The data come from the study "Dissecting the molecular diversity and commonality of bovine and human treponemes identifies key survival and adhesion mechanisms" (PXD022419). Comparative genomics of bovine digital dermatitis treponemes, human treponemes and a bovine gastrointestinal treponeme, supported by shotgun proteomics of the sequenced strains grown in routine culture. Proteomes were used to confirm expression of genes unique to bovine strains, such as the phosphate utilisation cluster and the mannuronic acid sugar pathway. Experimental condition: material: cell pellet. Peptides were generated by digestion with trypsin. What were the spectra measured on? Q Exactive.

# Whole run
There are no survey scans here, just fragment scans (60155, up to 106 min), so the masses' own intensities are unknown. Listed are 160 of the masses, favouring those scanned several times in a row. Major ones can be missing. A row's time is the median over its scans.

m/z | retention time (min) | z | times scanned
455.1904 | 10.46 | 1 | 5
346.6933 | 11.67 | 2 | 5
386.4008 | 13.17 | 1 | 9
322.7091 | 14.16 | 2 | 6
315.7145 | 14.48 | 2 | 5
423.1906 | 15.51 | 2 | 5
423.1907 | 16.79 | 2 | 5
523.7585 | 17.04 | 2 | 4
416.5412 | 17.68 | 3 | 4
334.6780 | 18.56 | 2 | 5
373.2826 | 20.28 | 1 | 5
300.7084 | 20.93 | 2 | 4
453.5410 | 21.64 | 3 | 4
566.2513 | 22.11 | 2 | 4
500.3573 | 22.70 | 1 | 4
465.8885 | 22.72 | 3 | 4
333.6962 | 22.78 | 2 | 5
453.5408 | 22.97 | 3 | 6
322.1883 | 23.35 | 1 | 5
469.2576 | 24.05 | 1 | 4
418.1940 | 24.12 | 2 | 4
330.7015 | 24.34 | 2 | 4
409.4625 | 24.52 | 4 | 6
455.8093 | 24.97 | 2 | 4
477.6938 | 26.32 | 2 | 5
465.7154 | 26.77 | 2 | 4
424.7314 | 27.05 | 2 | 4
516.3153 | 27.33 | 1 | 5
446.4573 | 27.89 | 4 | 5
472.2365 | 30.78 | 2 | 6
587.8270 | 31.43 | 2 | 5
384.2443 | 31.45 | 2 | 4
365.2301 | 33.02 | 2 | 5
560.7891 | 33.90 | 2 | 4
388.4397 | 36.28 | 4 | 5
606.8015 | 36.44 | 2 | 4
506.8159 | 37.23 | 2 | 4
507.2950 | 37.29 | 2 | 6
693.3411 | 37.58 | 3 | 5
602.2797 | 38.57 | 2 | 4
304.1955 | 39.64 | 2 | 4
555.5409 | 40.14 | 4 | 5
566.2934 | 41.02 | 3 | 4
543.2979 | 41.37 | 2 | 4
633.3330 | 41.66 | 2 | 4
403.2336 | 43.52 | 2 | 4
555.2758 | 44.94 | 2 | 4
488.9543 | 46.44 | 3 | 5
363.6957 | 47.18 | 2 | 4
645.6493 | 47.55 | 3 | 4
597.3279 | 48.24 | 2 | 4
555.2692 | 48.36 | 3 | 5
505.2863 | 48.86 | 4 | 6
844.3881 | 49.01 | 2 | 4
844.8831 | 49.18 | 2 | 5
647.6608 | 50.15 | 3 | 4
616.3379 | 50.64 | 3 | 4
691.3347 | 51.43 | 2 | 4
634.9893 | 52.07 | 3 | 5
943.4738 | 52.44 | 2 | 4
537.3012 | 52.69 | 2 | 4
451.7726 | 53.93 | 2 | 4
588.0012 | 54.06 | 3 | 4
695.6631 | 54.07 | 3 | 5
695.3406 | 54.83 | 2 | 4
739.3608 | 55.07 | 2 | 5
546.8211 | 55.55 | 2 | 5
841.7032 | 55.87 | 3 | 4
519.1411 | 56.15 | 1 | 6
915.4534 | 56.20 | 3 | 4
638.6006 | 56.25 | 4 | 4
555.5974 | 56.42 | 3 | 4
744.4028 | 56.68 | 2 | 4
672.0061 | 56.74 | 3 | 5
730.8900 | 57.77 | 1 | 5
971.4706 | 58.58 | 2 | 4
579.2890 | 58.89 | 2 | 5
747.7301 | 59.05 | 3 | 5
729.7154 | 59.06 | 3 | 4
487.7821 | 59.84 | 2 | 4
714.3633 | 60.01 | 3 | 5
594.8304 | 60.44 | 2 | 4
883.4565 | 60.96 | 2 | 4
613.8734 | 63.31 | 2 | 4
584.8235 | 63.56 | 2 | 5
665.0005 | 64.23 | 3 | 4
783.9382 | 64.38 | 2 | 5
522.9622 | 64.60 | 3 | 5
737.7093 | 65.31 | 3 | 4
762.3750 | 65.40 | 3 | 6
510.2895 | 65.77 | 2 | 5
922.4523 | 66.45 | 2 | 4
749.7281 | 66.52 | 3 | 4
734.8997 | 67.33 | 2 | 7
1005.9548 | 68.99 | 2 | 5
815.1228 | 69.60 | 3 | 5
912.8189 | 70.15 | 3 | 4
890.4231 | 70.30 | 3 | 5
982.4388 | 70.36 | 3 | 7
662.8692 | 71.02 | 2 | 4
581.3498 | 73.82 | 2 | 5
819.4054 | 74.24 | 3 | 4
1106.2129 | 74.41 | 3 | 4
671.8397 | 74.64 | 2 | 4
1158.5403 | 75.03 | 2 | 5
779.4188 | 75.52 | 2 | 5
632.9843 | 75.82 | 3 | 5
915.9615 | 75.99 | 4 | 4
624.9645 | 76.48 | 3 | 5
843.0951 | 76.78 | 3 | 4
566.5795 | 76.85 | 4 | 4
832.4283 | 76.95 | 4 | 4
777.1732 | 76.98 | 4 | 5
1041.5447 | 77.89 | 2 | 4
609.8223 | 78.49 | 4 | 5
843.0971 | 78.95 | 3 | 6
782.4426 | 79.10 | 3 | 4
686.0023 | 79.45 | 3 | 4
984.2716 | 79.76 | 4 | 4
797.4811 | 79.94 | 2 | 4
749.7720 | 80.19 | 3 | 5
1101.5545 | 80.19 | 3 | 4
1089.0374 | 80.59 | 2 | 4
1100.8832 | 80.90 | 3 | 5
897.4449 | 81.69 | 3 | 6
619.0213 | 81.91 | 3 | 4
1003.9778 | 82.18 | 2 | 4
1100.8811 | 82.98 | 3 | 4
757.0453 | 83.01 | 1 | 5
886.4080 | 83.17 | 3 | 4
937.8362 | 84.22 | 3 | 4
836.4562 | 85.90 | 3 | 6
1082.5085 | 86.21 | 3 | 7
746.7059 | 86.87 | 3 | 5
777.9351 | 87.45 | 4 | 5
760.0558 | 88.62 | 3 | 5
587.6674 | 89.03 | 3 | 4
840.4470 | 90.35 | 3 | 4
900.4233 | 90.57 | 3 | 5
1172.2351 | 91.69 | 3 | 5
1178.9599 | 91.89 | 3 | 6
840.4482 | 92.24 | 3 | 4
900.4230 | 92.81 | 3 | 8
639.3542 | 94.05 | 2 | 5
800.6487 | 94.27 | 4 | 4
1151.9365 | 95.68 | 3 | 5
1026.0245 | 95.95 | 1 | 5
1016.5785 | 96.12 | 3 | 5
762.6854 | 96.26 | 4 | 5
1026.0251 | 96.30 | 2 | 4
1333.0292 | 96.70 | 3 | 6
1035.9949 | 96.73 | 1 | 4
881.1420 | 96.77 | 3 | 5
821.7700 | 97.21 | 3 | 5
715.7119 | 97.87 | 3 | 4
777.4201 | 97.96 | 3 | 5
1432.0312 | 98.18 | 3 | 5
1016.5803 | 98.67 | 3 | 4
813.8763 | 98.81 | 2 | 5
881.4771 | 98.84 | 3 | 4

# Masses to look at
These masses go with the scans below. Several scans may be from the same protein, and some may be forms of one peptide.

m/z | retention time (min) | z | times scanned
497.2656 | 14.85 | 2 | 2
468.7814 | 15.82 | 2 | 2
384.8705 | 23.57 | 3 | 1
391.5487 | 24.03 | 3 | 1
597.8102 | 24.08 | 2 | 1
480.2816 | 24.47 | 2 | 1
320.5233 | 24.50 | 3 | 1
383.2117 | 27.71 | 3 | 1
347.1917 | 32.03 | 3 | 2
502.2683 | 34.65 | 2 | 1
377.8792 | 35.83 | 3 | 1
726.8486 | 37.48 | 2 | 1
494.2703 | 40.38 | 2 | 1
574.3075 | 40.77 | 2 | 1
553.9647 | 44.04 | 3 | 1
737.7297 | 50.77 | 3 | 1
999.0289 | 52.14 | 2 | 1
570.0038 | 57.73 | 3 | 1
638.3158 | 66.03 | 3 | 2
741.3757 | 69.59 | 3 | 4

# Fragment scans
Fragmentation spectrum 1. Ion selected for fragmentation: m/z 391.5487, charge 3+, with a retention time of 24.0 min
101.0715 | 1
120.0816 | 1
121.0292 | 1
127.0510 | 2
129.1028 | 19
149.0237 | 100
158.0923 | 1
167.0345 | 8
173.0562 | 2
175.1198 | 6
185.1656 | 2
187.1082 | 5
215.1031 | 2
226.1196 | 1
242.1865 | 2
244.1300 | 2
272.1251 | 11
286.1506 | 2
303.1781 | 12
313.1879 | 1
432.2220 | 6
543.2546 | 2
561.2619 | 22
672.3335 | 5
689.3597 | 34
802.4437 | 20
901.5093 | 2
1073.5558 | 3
Peak identities: y1 +R 175.12, y2 +Q 303.18, y3 +E 432.22, y4 +E 561.26, y5 +K 689.36, y6 +L 802.44, y7 +V 901.51, y9 +GD 1073.56, b3 +VGD 272.13, y1-17 158.09, y2-17 286.15, y4-18 543.25, y5-17 672.33, a2 129.10, a3 244.13, internal GD 173.06, internal DV-28 187.11, internal DV 215.10, internal LK 242.19, imm(Q) 101.07
Candidates:
  VGDVLKEEQR [99%]

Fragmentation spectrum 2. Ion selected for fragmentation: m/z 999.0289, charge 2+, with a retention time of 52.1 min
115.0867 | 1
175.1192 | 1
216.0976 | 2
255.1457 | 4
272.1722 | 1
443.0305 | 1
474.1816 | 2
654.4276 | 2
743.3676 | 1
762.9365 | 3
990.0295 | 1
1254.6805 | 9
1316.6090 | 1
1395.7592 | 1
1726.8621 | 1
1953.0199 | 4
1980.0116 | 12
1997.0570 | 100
Peak identities: y1 +R 175.12, y2 +P 272.17, y6 654.43, y11 1254.68, b2 +NT 216.10, b4 +EE 474.18, b6 +IR 743.37, y2-17 255.15, precursor-18^2 990.03, precursor 1997.06
Candidates:
  NTEEIRPITC(cam)EIGVLPR [90%]

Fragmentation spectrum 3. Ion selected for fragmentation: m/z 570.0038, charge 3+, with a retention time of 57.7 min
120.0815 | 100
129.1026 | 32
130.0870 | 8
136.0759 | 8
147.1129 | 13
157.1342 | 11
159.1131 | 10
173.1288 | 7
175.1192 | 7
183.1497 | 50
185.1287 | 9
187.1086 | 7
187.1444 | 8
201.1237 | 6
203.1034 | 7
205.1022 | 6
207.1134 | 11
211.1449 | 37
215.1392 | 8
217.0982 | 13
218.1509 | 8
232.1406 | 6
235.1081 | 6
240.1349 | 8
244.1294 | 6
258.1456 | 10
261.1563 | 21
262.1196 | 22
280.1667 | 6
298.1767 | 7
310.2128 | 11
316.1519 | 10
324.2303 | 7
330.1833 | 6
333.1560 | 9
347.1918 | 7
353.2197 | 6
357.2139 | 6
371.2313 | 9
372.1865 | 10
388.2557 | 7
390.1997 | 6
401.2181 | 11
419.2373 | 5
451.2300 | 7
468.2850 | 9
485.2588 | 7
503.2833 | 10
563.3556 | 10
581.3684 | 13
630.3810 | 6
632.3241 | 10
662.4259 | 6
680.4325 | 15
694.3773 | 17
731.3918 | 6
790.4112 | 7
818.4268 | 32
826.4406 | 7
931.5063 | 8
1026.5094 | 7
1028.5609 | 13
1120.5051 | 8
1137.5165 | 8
Peak identities: y1 +K 147.11, y2 +N 261.16, y3 +E 390.20, y4 +L 503.28, y5 +E 632.32, y6 +V 731.39, y7 +S 818.43, y8 +L 931.51, y9 +P 1028.56, b2 +EK 258.15, b3 +L 371.23, b4 +P 468.29, b5 +L 581.37, b6 +V 680.43, y1-18 129.10, y1-17 130.09, y2-17 244.13, y3-18 372.19, b2-18 240.13, b3-18 353.22, b5-18 563.36, b6-18 662.43, internal PLS-18 280.17, internal PLS 298.18, internal PLV 310.21, internal SVE 316.15, internal LPL 324.23
Candidates:
  EKLPLVPLSVELENK [99%]

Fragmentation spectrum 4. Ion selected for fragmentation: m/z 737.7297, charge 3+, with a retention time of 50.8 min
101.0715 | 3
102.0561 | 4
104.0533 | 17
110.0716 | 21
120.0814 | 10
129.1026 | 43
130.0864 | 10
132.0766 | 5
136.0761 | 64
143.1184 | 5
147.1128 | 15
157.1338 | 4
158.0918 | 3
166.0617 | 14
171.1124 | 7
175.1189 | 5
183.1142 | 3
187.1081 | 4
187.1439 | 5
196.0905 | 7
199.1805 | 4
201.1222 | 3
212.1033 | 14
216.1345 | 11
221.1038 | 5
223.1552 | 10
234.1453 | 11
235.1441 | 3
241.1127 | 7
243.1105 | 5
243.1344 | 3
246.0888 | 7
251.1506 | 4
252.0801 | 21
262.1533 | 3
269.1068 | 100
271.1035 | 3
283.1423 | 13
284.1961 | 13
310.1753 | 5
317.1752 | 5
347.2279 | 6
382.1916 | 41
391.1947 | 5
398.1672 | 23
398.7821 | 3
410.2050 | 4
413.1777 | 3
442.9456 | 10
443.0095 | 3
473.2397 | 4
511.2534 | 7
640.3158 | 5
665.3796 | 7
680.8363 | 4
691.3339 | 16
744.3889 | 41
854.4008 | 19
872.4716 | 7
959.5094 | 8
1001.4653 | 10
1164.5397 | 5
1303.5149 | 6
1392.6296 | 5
Peak identities: y1 +K 147.11, y2 +S 234.15, y3 +I 347.23, y7 744.39, y8 +K 872.47, y9 +S 959.51, b2 +MH 269.11, b3 +I 382.19, b6 +LGI 665.38, y1-18 129.10, y1-17 130.09, y2-18 216.13, b9-17^2 511.25, a2 241.11, internal LG-28 143.12, internal LG 171.11, internal IS-18 183.11, internal IS 201.12, internal PN 212.10, internal HI-28 223.16, internal NQ 243.11, internal MN 246.09, internal HI 251.15, internal PNA 283.14, internal ILG 284.20, internal PNAD 398.17, imm(Q) 101.07, imm(M) 104.05, imm(H) 110.07
Candidates:
  MHILGIMNQTISKPNADISK [90%]

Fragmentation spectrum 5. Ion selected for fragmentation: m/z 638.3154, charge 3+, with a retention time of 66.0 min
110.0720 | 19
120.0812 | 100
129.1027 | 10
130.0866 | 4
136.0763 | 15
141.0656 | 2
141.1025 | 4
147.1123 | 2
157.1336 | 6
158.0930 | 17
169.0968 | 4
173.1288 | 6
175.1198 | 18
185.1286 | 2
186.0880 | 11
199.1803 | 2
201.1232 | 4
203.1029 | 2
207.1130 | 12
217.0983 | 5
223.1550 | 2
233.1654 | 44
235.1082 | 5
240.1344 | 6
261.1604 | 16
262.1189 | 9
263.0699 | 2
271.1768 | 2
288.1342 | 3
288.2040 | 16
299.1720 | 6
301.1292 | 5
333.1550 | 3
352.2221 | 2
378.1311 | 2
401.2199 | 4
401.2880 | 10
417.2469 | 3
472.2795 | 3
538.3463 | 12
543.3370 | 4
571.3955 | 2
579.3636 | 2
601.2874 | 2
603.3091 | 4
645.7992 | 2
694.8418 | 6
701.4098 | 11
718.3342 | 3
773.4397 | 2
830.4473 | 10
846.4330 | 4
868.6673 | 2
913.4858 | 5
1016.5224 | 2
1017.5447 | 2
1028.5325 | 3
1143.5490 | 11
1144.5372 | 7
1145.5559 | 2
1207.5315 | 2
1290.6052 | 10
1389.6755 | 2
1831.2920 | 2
Peak identities: y1 +R 175.12, y2 +L 288.20, y3 +I 401.29, y4 +H 538.35, y5 +Y 701.41, y6 +E 830.45, y9 +DDM(ox) 1207.53, b2 +LF 261.16, y1-17 158.09, y2-17 271.18, y7-64 913.49, y9-64 1143.55, y10-64 1290.61, a2 233.17, internal AL-28 157.13, internal AL 185.13, internal NA 186.09, internal FN 262.12, internal DM(ox) 263.07, internal NAL 299.17, internal YH 301.13, internal FNA 333.16, internal FDD 378.13, imm(H) 110.07, imm(F) 120.08, imm(Y) 136.08
Candidates:
  LFNALFDDM(ox)EYHILR [99%]

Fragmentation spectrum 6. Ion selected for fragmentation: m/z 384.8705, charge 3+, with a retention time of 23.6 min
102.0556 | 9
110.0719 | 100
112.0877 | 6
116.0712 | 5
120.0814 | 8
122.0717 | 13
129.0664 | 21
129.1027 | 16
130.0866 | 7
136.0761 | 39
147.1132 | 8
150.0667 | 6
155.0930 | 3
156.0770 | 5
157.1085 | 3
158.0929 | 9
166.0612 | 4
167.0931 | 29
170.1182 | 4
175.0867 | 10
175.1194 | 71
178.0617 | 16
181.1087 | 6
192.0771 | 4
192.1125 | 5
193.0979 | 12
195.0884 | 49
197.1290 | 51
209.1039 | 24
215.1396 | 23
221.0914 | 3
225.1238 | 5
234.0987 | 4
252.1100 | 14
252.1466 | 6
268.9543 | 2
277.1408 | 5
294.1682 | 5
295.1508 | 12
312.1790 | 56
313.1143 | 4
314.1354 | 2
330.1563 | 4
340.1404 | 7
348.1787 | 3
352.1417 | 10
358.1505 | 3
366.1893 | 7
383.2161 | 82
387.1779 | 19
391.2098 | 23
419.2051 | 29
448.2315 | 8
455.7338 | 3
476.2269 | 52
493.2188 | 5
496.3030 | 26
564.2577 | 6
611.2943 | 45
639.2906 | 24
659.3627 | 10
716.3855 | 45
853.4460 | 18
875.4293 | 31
Peak identities: y1 +R 175.12, y2 +H 312.18, y3 +A 383.22, y3^2 192.11, y4 +L 496.30, y5 +Y 659.36, y6 +G 716.39, y7 +H 853.45, y8^2 +G 455.73, y1-18 157.11, y1-17 158.09, y2-18 294.17, y2-17 295.15, y3-17 366.19, b2-18 225.12, b4-18 419.21, b5-18 476.23, b6-18 639.29, a1 102.06, a2 215.14, internal GH-28 167.09, internal AH-28 181.11, internal GY-28 193.10, internal GH 195.09, internal AH 209.10, internal GY 221.09, internal GHG 252.11, internal HGY 358.15, imm(H) 110.07, imm(R-17) 112.09, imm(Y) 136.08
Candidates:
  EIGHGYLAHR [99%]

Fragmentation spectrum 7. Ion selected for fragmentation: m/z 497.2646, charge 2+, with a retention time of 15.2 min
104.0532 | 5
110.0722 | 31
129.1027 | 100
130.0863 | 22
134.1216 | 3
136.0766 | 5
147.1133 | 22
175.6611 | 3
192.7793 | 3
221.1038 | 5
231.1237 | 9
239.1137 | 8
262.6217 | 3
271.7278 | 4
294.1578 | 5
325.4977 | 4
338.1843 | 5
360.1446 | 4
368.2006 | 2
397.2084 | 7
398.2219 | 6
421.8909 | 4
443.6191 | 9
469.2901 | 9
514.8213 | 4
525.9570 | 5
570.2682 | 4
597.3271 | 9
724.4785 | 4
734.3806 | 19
Peak identities: y1 +K 147.11, y6 734.38, b3 +MKH 397.21, b5 +TV 597.33, y1-18 129.10, y1-17 130.09, internal HTV 338.18, imm(M) 104.05, imm(H) 110.07, imm(Y) 136.08
Candidates:
  MKHTVSYK [99%]

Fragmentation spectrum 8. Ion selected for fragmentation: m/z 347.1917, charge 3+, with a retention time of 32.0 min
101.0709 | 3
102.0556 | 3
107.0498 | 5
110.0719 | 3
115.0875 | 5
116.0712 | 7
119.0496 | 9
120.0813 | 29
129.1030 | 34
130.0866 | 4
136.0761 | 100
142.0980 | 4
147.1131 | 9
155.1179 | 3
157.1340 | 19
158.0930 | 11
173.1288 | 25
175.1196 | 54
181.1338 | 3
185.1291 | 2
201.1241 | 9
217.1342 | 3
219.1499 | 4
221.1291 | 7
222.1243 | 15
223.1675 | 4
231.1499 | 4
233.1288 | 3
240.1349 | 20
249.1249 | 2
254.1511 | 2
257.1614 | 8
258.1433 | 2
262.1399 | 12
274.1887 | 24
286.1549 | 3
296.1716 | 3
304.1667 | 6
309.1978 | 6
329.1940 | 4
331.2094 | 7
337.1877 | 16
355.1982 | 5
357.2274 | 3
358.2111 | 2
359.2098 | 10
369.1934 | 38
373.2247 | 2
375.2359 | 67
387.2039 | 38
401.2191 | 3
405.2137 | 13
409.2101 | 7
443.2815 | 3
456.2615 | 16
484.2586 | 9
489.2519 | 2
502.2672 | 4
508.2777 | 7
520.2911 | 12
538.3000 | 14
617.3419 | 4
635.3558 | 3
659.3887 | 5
Peak identities: y1 +R 175.12, y2 +V 274.19, y3 +T 375.24, y4 +Y 538.30, y5 +P 635.36, b2 +EK 258.14, b3 +F 405.21, b4 +P 502.27, y1-17 158.09, y2-17 257.16, y3-18 357.23, y3-17 358.21, y4-18 520.29, y5-18 617.34, b2-18 240.13, b3-18 387.20, b4-18 484.26, a1 102.06, internal TV-28 173.13, internal TV 201.12, internal KFP 373.22, imm(F) 120.08, imm(Y) 136.08
Candidates:
  EKFPYTVR [99%]

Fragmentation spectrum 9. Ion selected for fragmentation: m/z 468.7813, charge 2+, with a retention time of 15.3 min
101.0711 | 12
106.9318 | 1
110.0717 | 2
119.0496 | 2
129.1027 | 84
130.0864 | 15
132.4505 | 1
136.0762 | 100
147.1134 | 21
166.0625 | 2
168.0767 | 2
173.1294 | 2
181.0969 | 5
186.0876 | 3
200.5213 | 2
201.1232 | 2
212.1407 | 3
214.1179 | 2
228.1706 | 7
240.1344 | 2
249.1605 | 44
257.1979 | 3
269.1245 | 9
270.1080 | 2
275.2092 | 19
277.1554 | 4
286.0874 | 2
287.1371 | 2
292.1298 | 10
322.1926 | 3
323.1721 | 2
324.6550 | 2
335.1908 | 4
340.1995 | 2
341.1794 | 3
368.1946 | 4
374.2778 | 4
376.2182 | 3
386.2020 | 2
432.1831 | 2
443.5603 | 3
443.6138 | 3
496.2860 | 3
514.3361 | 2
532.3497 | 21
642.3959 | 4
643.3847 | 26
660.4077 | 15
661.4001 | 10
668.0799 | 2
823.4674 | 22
Peak identities: y1 +K 147.11, y2 +K 275.21, y3 +V 374.28, y5 +GT 532.35, y6 +Q 660.41, y7 +Y 823.47, b2 +IY 277.16, y1-18 129.10, y1-17 130.09, y2-18 257.20, y5-18 514.34, y6-18 642.40, y6-17 643.38, y6-17^2 322.19, a2 249.16, internal TV-28 173.13, internal QG 186.09, internal TV 201.12, internal VK 228.17, internal QGT-18 269.12, internal QGT 287.14, internal YQ 292.13, internal QGTV 386.20, imm(Q) 101.07, imm(Y) 136.08
Candidates:
  IYQGTVKK [99%]

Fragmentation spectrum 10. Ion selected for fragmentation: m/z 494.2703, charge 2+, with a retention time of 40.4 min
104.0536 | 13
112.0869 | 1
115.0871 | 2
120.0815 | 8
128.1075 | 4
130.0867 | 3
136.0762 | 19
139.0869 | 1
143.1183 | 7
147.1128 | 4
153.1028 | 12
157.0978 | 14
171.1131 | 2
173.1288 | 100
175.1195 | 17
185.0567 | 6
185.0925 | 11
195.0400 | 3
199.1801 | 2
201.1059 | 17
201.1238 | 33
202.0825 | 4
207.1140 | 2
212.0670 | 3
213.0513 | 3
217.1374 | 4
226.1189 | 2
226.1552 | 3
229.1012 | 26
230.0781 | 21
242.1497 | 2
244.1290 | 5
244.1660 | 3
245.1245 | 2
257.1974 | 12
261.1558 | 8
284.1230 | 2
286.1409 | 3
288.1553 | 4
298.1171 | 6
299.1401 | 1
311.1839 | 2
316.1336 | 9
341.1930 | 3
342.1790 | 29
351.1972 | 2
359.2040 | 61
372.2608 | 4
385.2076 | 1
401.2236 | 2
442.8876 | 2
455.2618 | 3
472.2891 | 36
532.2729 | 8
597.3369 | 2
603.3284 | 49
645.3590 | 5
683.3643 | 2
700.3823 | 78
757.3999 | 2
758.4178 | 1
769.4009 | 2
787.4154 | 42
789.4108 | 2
Peak identities: y1 +R 175.12, y3 +PS 359.20, y4 +I 472.29, y5 +M 603.33, y6 +P 700.38, y7 +S 787.42, b2 +SL 201.12, b3 +S 288.16, b4 +P 385.21, y2-17 245.12, y3-18 341.19, y3-17 342.18, y4-17 455.26, y7-18 769.40, a2 173.13, internal SP-28 157.10, internal SP 185.09, internal PM-28 201.11, internal PM 229.10, internal SPM 316.13, imm(M) 104.05, imm(R-17) 112.09
Candidates:
  SLSPMIPSR [99%]

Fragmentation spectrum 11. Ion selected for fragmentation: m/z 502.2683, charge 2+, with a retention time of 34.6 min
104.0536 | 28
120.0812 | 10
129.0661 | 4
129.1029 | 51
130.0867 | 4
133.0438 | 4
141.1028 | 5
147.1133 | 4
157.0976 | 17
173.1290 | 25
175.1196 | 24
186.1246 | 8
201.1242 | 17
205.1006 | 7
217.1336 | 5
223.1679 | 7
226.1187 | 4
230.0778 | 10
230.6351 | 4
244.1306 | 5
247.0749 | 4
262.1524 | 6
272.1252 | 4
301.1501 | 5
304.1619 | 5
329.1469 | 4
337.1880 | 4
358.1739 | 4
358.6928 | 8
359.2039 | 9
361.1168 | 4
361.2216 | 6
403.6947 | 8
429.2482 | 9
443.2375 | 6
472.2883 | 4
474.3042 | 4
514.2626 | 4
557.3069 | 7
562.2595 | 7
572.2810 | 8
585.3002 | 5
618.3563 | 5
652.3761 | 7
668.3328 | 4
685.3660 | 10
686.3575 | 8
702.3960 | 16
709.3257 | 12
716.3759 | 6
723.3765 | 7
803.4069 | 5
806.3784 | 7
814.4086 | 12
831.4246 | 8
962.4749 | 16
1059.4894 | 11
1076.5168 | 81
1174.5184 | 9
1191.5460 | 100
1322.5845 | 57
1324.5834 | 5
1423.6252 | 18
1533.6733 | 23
Against scan 10, this peptide measures about 16.00 Da heavier. Shared peaks include scan 10's b2, y1, y3 and y4. Moved by the same mass: scan 10's y6 to 716.38, y7 to 803.41.
Peak identities: y1 +R 175.12, y2 +S 262.15, y3 +P 359.20, y4 +I 472.29, y6 +PM(ox) 716.38, y6^2 358.69, y7 +S 803.41, b2 +SL 201.12, y6-64 652.38, a2 173.13, imm(M) 104.05
Candidates:
  SLSPM(ox)IPSR [99%]
Probably co-isolated: GKDGVGATMDNMELERER (4+, m/z 502.74): b2 186.12, b3 301.15, y2 304.16, b4 358.17, b6 514.26, b7 585.30, y5 702.40, y7 962.47, y8 1076.52, y9 1191.55, y10 1322.58, y11 1423.63

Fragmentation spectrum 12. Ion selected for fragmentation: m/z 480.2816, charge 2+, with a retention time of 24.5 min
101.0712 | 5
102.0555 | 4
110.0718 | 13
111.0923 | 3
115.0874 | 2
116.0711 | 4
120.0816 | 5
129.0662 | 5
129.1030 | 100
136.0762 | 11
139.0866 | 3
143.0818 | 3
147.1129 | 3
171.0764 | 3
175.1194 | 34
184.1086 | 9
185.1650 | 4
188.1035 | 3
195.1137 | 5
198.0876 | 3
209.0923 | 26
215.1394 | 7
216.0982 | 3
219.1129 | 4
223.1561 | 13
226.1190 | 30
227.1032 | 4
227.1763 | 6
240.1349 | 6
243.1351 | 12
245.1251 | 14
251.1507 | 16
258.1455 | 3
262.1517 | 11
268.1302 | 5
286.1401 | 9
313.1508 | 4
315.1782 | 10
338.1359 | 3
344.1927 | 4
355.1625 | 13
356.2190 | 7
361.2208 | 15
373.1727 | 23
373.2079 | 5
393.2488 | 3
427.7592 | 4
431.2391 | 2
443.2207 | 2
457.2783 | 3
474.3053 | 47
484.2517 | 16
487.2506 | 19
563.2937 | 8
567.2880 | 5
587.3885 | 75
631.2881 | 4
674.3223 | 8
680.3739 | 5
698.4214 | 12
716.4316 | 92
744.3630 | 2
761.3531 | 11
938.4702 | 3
Peak identities: y1 +R 175.12, y2 +S 262.15, y3 +V 361.22, y4 +L 474.31, y5 +I 587.39, y6 +E 716.43, b3 +DKE 373.17, y2-17 245.13, y3-17 344.19, y4-17 457.28, b2-18 226.12, b2-17 227.10, b3-18 355.16, internal EI-28 215.14, internal IL 227.18, internal KE-18 240.13, internal EI 243.14, internal KE 258.15, internal EIL 356.22, imm(E) 102.06
Candidates:
  DKEILVSR [99%]
Probably co-isolated: HLPSQLSGGEQQR (3+, m/z 479.58): b2 251.15, y3 431.24, b5 563.29, y6 674.32, y7 761.35

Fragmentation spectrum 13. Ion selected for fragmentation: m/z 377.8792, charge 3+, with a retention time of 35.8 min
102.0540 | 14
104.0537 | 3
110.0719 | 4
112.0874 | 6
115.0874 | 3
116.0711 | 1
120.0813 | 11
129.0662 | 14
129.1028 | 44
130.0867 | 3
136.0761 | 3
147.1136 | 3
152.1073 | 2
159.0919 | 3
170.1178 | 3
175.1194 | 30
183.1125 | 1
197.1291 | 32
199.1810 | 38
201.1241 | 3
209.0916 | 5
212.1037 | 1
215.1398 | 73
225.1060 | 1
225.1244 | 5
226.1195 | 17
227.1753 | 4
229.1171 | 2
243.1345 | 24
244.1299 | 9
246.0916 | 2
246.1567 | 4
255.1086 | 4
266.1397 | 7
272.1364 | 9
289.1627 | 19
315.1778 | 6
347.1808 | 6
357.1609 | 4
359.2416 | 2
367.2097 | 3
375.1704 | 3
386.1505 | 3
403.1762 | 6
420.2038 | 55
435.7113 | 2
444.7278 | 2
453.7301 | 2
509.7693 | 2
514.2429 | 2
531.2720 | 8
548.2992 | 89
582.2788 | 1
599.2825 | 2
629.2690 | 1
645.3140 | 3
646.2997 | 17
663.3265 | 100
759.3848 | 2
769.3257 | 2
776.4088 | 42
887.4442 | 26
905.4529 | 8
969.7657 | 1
Peak identities: y1 +R 175.12, y2 +N 289.16, y3 +M 420.20, y4 +K 548.30, y5 +D 663.33, y6 +I 776.41, y7 +E 905.45, y8^2 +L 509.77, b2 +LL 227.18, y2-17 272.14, y3-17 403.18, y4-17 531.27, y4-17^2 266.14, y5-18 645.31, y5-17 646.30, y6-17 759.38, y7-18 887.44, a2 199.18, internal ID-28 201.12, internal LE-28 215.14, internal LE-18 225.12, internal ID 229.12, internal LE 243.13, internal DK 244.13, internal MN 246.09, internal DKM 375.17, imm(E) 102.05, imm(M) 104.05, imm(R-17) 112.09
Candidates:
  LLEIDKMNR [99%]

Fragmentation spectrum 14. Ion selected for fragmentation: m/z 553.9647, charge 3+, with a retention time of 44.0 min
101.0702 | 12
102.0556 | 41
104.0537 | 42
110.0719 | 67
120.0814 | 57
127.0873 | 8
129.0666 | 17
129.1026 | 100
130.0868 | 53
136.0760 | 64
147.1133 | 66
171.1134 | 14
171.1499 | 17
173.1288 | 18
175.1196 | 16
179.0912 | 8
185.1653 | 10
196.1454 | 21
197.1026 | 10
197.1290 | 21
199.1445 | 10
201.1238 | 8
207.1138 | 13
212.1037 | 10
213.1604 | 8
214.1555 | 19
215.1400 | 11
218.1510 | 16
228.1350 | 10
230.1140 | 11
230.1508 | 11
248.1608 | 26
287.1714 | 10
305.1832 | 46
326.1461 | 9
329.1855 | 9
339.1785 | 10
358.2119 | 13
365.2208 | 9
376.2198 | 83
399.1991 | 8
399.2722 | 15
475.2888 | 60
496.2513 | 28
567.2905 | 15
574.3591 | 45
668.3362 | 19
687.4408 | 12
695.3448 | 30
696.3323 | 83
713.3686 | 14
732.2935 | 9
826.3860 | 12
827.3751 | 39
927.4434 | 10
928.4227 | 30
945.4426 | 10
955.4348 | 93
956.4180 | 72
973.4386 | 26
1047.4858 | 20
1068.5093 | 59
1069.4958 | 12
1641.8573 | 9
Peak identities: y1 +K 147.11, y2 +T 248.16, y3 +G 305.18, y4 +A 376.22, y5 +V 475.29, y6 +V 574.36, y7 +I 687.44, b8 973.44, y1-18 129.10, y1-17 130.09, y2-18 230.15, y3-18 287.17, y4-18 358.21, b4-17 496.25, b5-17 567.29, b6-18 695.34, b6-17 696.33, b7-18 826.39, b7-17 827.38, b8-18 955.43, b8-17 956.42, b9-18 1068.51, b9-17 1069.50, a1 101.07, a2 214.16, a3 329.19, a8 945.44, internal AG 129.07, internal VA 171.11, internal VV-28 171.15, internal IV-28 185.17, internal VV 199.14, internal AGT-18 212.10, internal IV 213.16, internal VAG 228.14, internal AGT 230.11, imm(E) 102.06, imm(M) 104.05
Candidates:
  QIDRAEMEIVVAGTK [99%]

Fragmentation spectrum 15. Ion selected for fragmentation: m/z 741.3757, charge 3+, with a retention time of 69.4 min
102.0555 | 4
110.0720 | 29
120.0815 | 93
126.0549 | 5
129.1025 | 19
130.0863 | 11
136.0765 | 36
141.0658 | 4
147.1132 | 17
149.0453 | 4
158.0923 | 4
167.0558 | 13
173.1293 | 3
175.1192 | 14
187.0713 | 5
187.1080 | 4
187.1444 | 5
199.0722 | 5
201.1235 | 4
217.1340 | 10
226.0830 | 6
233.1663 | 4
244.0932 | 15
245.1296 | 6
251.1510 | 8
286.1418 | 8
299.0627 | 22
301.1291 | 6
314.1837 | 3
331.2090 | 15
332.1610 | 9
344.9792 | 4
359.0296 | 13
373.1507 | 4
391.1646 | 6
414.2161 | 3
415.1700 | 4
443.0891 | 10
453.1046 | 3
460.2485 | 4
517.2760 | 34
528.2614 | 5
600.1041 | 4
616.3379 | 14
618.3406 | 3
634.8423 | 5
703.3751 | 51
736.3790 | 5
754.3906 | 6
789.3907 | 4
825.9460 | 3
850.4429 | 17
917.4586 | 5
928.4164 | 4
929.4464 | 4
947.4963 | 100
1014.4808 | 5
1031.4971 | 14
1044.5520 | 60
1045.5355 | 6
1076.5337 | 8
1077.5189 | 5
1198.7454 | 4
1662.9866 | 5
Peak identities: y1 +R 175.12, y3 +VG 331.21, y4 +E 460.25, y5 +G 517.28, y6 +V 616.34, y7 +S 703.38, y8 +F 850.44, y9 +P 947.50, y10 +P 1044.55, b2 +EN 244.09, b3 +F 391.16, b6 +ILH 754.39, b7 +Y 917.46, b8 +N 1031.50, y1-17 158.09, y3-17 314.18, b2-18 226.08, b3-18 373.15, b6-18 736.38, a1 102.06, internal GE 187.07, internal SV 187.11, internal FP-28 217.13, internal FP 245.13, internal LH 251.15, internal VGE 286.14, internal HY 301.13, internal PFS 332.16, internal LHY 414.22, internal HYN 415.17, internal LHYN 528.26, imm(H) 110.07, imm(F) 120.08, imm(Y) 136.08
Candidates:
  ENFILHYNFPPFSVGEVGR [99%]

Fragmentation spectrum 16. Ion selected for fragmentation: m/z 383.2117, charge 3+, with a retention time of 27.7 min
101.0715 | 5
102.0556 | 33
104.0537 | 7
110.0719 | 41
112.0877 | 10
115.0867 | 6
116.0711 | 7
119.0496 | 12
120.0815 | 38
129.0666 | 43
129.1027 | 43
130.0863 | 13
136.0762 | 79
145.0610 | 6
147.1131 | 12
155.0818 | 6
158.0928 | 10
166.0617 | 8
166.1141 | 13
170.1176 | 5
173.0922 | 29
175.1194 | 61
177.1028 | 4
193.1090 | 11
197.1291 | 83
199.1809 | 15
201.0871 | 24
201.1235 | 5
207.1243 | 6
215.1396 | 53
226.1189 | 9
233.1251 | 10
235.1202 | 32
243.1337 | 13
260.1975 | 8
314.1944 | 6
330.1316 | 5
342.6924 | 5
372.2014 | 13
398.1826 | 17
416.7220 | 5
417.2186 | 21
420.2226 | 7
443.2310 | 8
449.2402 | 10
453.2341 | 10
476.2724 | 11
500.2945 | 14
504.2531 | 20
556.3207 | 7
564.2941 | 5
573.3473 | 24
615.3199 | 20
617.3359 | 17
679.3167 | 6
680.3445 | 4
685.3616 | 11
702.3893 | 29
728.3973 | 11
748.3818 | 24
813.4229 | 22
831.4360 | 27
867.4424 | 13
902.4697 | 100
Against scan 13, the neutral mass is about 16.00 Da heavier. Recurring here: scan 13's y1. Shifted by that mass: that scan's y4 to 564.29, y5 to 679.32.
Peak identities: y1 +R 175.12, y4 +KM(ox)N 564.29, y5 +D 679.32, y1-17 158.09, y3-64 372.20, y4-64 500.29, y5-64 615.32, a2 199.18, imm(E) 102.06, imm(M) 104.05, imm(R-17) 112.09
Candidates:
  LLEIDKM(ox)NR [90%]
Probably co-isolated: YPHMLSGGQR (3+, m/z 382.52): b3 398.18, y4 417.22, y5 504.25, y6 617.34, y7 748.38

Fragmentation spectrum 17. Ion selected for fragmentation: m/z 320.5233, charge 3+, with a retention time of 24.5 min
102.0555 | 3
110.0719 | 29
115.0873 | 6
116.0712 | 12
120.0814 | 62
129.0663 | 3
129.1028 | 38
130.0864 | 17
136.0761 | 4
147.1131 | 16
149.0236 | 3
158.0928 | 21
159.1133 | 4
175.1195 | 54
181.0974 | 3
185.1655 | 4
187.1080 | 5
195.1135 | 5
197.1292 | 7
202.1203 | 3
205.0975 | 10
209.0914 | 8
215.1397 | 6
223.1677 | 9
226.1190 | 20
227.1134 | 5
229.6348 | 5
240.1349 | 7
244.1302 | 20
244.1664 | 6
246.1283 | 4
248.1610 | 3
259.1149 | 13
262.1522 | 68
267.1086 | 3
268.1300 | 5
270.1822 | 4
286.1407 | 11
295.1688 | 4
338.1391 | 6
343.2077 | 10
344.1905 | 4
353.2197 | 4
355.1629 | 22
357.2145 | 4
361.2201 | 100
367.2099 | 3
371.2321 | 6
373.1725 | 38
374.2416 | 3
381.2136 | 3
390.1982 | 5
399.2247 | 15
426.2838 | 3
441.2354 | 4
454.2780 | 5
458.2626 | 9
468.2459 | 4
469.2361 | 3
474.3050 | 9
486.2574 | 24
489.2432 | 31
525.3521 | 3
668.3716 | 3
The same neutral mass as scan 12, at another charge and at about the same time. Recurring here: scan 12's b3, y1, y2, y3 and y4.
Peak identities: y1 +R 175.12, y2 +S 262.15, y3 +V 361.22, y4 +L 474.31, b2 +DK 244.13, b3 +E 373.17, b4 +I 486.26, y1-17 158.09, y3-18 343.21, y3-17 344.19, b2-18 226.12, b3-18 355.16, b4-18 468.25, a4 458.26, internal VS-28 159.11, internal VS 187.11, internal KEI-18 353.22, internal KEI 371.23, imm(E) 102.06
Candidates:
  DKEILVSR [99%]

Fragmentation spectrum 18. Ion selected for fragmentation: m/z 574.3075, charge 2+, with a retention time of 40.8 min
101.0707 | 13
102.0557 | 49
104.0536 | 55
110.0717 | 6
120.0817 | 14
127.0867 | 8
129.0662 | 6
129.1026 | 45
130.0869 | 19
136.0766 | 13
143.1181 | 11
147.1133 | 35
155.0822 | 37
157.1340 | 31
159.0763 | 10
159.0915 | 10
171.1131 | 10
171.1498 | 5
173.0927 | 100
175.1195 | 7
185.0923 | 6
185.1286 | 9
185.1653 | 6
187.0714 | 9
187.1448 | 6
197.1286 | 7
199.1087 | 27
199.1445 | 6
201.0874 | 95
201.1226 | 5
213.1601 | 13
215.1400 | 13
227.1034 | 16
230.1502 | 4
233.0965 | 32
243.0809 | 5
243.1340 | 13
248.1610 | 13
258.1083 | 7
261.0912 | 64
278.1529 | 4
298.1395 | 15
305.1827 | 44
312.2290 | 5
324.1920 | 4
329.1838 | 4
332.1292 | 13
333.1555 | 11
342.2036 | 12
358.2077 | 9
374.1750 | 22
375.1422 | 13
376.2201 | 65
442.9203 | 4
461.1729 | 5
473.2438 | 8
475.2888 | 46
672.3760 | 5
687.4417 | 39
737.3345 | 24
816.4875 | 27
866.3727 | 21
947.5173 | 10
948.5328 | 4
Compared with scan 14, this peptide measures about 512.27 Da lighter. Recurring here: scan 14's y1, y2, y3, y4, y5 and y7. Moved by the same mass: that scan's b8 to 461.17 (b4 here).
Peak identities: y1 +K 147.11, y2 +T 248.16, y3 +G 305.18, y4 +A 376.22, y5 +V 475.29, y7 +IV 687.44, y8 +E 816.49, y9 +M 947.52, b2 +AE 201.09, b3 +M 332.13, b4 +E 461.17, y1-18 129.10, y1-17 130.09, y2-18 230.15, y4-18 358.21, a2 173.09, internal AG-28 101.07, internal AG 129.07, internal VA-28 143.12, internal GT 159.08, internal VA 171.11, internal VV-28 171.15, internal IV-28 185.17, internal VV 199.14, internal IV 213.16, internal EI-28 215.14, internal EM-28 233.10, internal EM-18 243.08, internal EI 243.13, internal EM 261.09, internal IVV 312.23, internal EIV-18 324.19, internal VAGT 329.18, internal EIV 342.20, internal MEI 374.18, internal MEIV 473.24, imm(E) 102.06, imm(M) 104.05
Candidates:
  AEMEIVVAGTK [99%]

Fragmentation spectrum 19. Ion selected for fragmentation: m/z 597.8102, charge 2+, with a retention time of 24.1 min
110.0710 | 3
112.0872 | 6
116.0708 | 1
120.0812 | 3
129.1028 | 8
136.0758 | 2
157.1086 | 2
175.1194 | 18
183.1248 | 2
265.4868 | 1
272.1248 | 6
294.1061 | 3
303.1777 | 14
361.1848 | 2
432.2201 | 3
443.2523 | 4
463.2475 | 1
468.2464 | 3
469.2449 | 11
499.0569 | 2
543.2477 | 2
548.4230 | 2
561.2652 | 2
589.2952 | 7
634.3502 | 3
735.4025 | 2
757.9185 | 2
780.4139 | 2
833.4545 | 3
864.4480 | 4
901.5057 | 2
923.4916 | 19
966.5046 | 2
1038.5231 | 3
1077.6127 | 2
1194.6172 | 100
Relative to scan 1, this peptide measures about 21.98 Da heavier. The peaks in common include that scan's y1, y2, y3, y4 and y7. Shifted by that mass: that scan's b3 to 294.11.
Peak identities: y1 +R 175.12, y2 +Q 303.18, y3 +E 432.22, y4 +E 561.27, y7 +VLK 901.51, y8 +D(na) 1038.52, b3 +VGD(na) 294.11, b6 +VLK 634.35, y1-18 157.11, y4-18 543.25, a2 129.10, precursor-17^2 589.30, precursor 1194.62, imm(R-17) 112.09
Candidates:
  VGDVLKEEQR with a sodium ion in place of a proton (+21.982 Da); the site is not settled [90%]

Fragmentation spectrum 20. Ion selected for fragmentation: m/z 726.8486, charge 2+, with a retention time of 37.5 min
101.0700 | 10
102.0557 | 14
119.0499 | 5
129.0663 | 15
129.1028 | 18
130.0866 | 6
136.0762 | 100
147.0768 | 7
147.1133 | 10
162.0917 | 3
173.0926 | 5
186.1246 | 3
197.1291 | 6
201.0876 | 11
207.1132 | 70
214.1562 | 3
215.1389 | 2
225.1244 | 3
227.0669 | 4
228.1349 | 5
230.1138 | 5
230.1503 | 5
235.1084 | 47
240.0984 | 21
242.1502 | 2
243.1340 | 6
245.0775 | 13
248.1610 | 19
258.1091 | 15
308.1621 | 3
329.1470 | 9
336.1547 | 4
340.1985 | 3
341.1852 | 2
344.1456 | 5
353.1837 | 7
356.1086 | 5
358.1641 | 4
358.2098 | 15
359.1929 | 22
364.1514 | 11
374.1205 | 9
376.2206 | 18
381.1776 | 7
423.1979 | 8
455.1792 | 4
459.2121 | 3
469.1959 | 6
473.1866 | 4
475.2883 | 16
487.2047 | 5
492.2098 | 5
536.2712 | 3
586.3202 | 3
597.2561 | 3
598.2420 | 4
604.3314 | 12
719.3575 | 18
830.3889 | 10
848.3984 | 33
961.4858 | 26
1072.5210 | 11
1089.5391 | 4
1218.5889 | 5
Peak identities: y1 +K 147.11, y2 +T 248.16, y3 +Q 376.22, y4 +V 475.29, y5 +E 604.33, y6 +D 719.36, y7 +E 848.40, y8 +L 961.49, y9 +Q 1089.54, y10 +E 1218.59, b2 +YA 235.11, b3 +E 364.15, b4 +Q 492.21, y1-18 129.10, y1-17 130.09, y2-18 230.15, y3-18 358.21, y3-17 359.19, y5-18 586.32, y7-18 830.39, y9-17 1072.52, y9-18^2 536.27, a2 207.11, a3 336.15, internal AE-28 173.09, internal AE 201.09, internal QL-28 214.16, internal LE-28 215.14, internal LE-18 225.12, internal ED-18 227.07, internal VQ 228.13, internal QT 230.11, internal EQ-18 240.10, internal QL 242.15, internal LE 243.13, internal ED 245.08, internal EQ 258.11, internal AEQ 329.15, internal DEV 344.15, internal EDE-18 356.11, internal LED 358.16, internal EDE 374.12, internal EDEV 473.19, internal LEDE 487.20, imm(Q) 101.07, imm(E) 102.06, imm(Y) 136.08
Candidates:
  YAEQLEDEVQTK [99%]

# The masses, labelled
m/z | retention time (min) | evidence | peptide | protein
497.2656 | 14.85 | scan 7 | MKHTVSYK | pnp
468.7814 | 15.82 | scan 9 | IYQGTVKK | pnp
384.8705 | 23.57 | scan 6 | EIGHGYLAHR | pnp
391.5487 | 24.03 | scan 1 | VGDVLKEEQR | pnp
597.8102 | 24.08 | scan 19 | VGDVLKEEQR and a sodium ion in place of a proton (+21.982 Da), position not fixed by the fragments | pnp
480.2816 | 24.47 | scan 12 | DKEILVSR | pnp
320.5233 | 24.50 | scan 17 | DKEILVSR | pnp
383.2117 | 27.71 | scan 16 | LLEIDKM(ox)NR | pnp
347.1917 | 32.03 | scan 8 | EKFPYTVR | pnp
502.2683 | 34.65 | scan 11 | SLSPM(ox)IPSR | pnp
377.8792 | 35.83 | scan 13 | LLEIDKMNR | pnp
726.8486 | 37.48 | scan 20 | YAEQLEDEVQTK | pnp
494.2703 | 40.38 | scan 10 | SLSPMIPSR | pnp
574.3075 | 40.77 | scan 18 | AEMEIVVAGTK | pnp
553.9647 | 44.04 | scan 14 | QIDRAEMEIVVAGTK | pnp
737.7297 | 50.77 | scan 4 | MHILGIMNQTISKPNADISK | pnp
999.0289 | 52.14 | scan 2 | NTEEIRPITC(cam)EIGVLPR | pnp
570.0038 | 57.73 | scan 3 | EKLPLVPLSVELENK | pnp
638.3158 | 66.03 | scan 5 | LFNALFDDM(ox)EYHILR | pnp
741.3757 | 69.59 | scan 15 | ENFILHYNFPPFSVGEVGR | pnp

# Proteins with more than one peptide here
- Scans 1, 2, 3, 4, 5, 6, 7, 8, 9, 10, 11, 12, 13, 14, 15, 16, 17, 18, 19 and 20: 16 peptides of Polyribonucleotide nucleotidyltransferase (pnp, A0A0B7H0R7, Treponema phagedenis). These scans cover residues 1-8, 84-91, 167-181, 227-241, 279-305, 319-335, 373-391, 398-424, 529-548, 622-629, 660-669 and 674-682 of its 700 residues.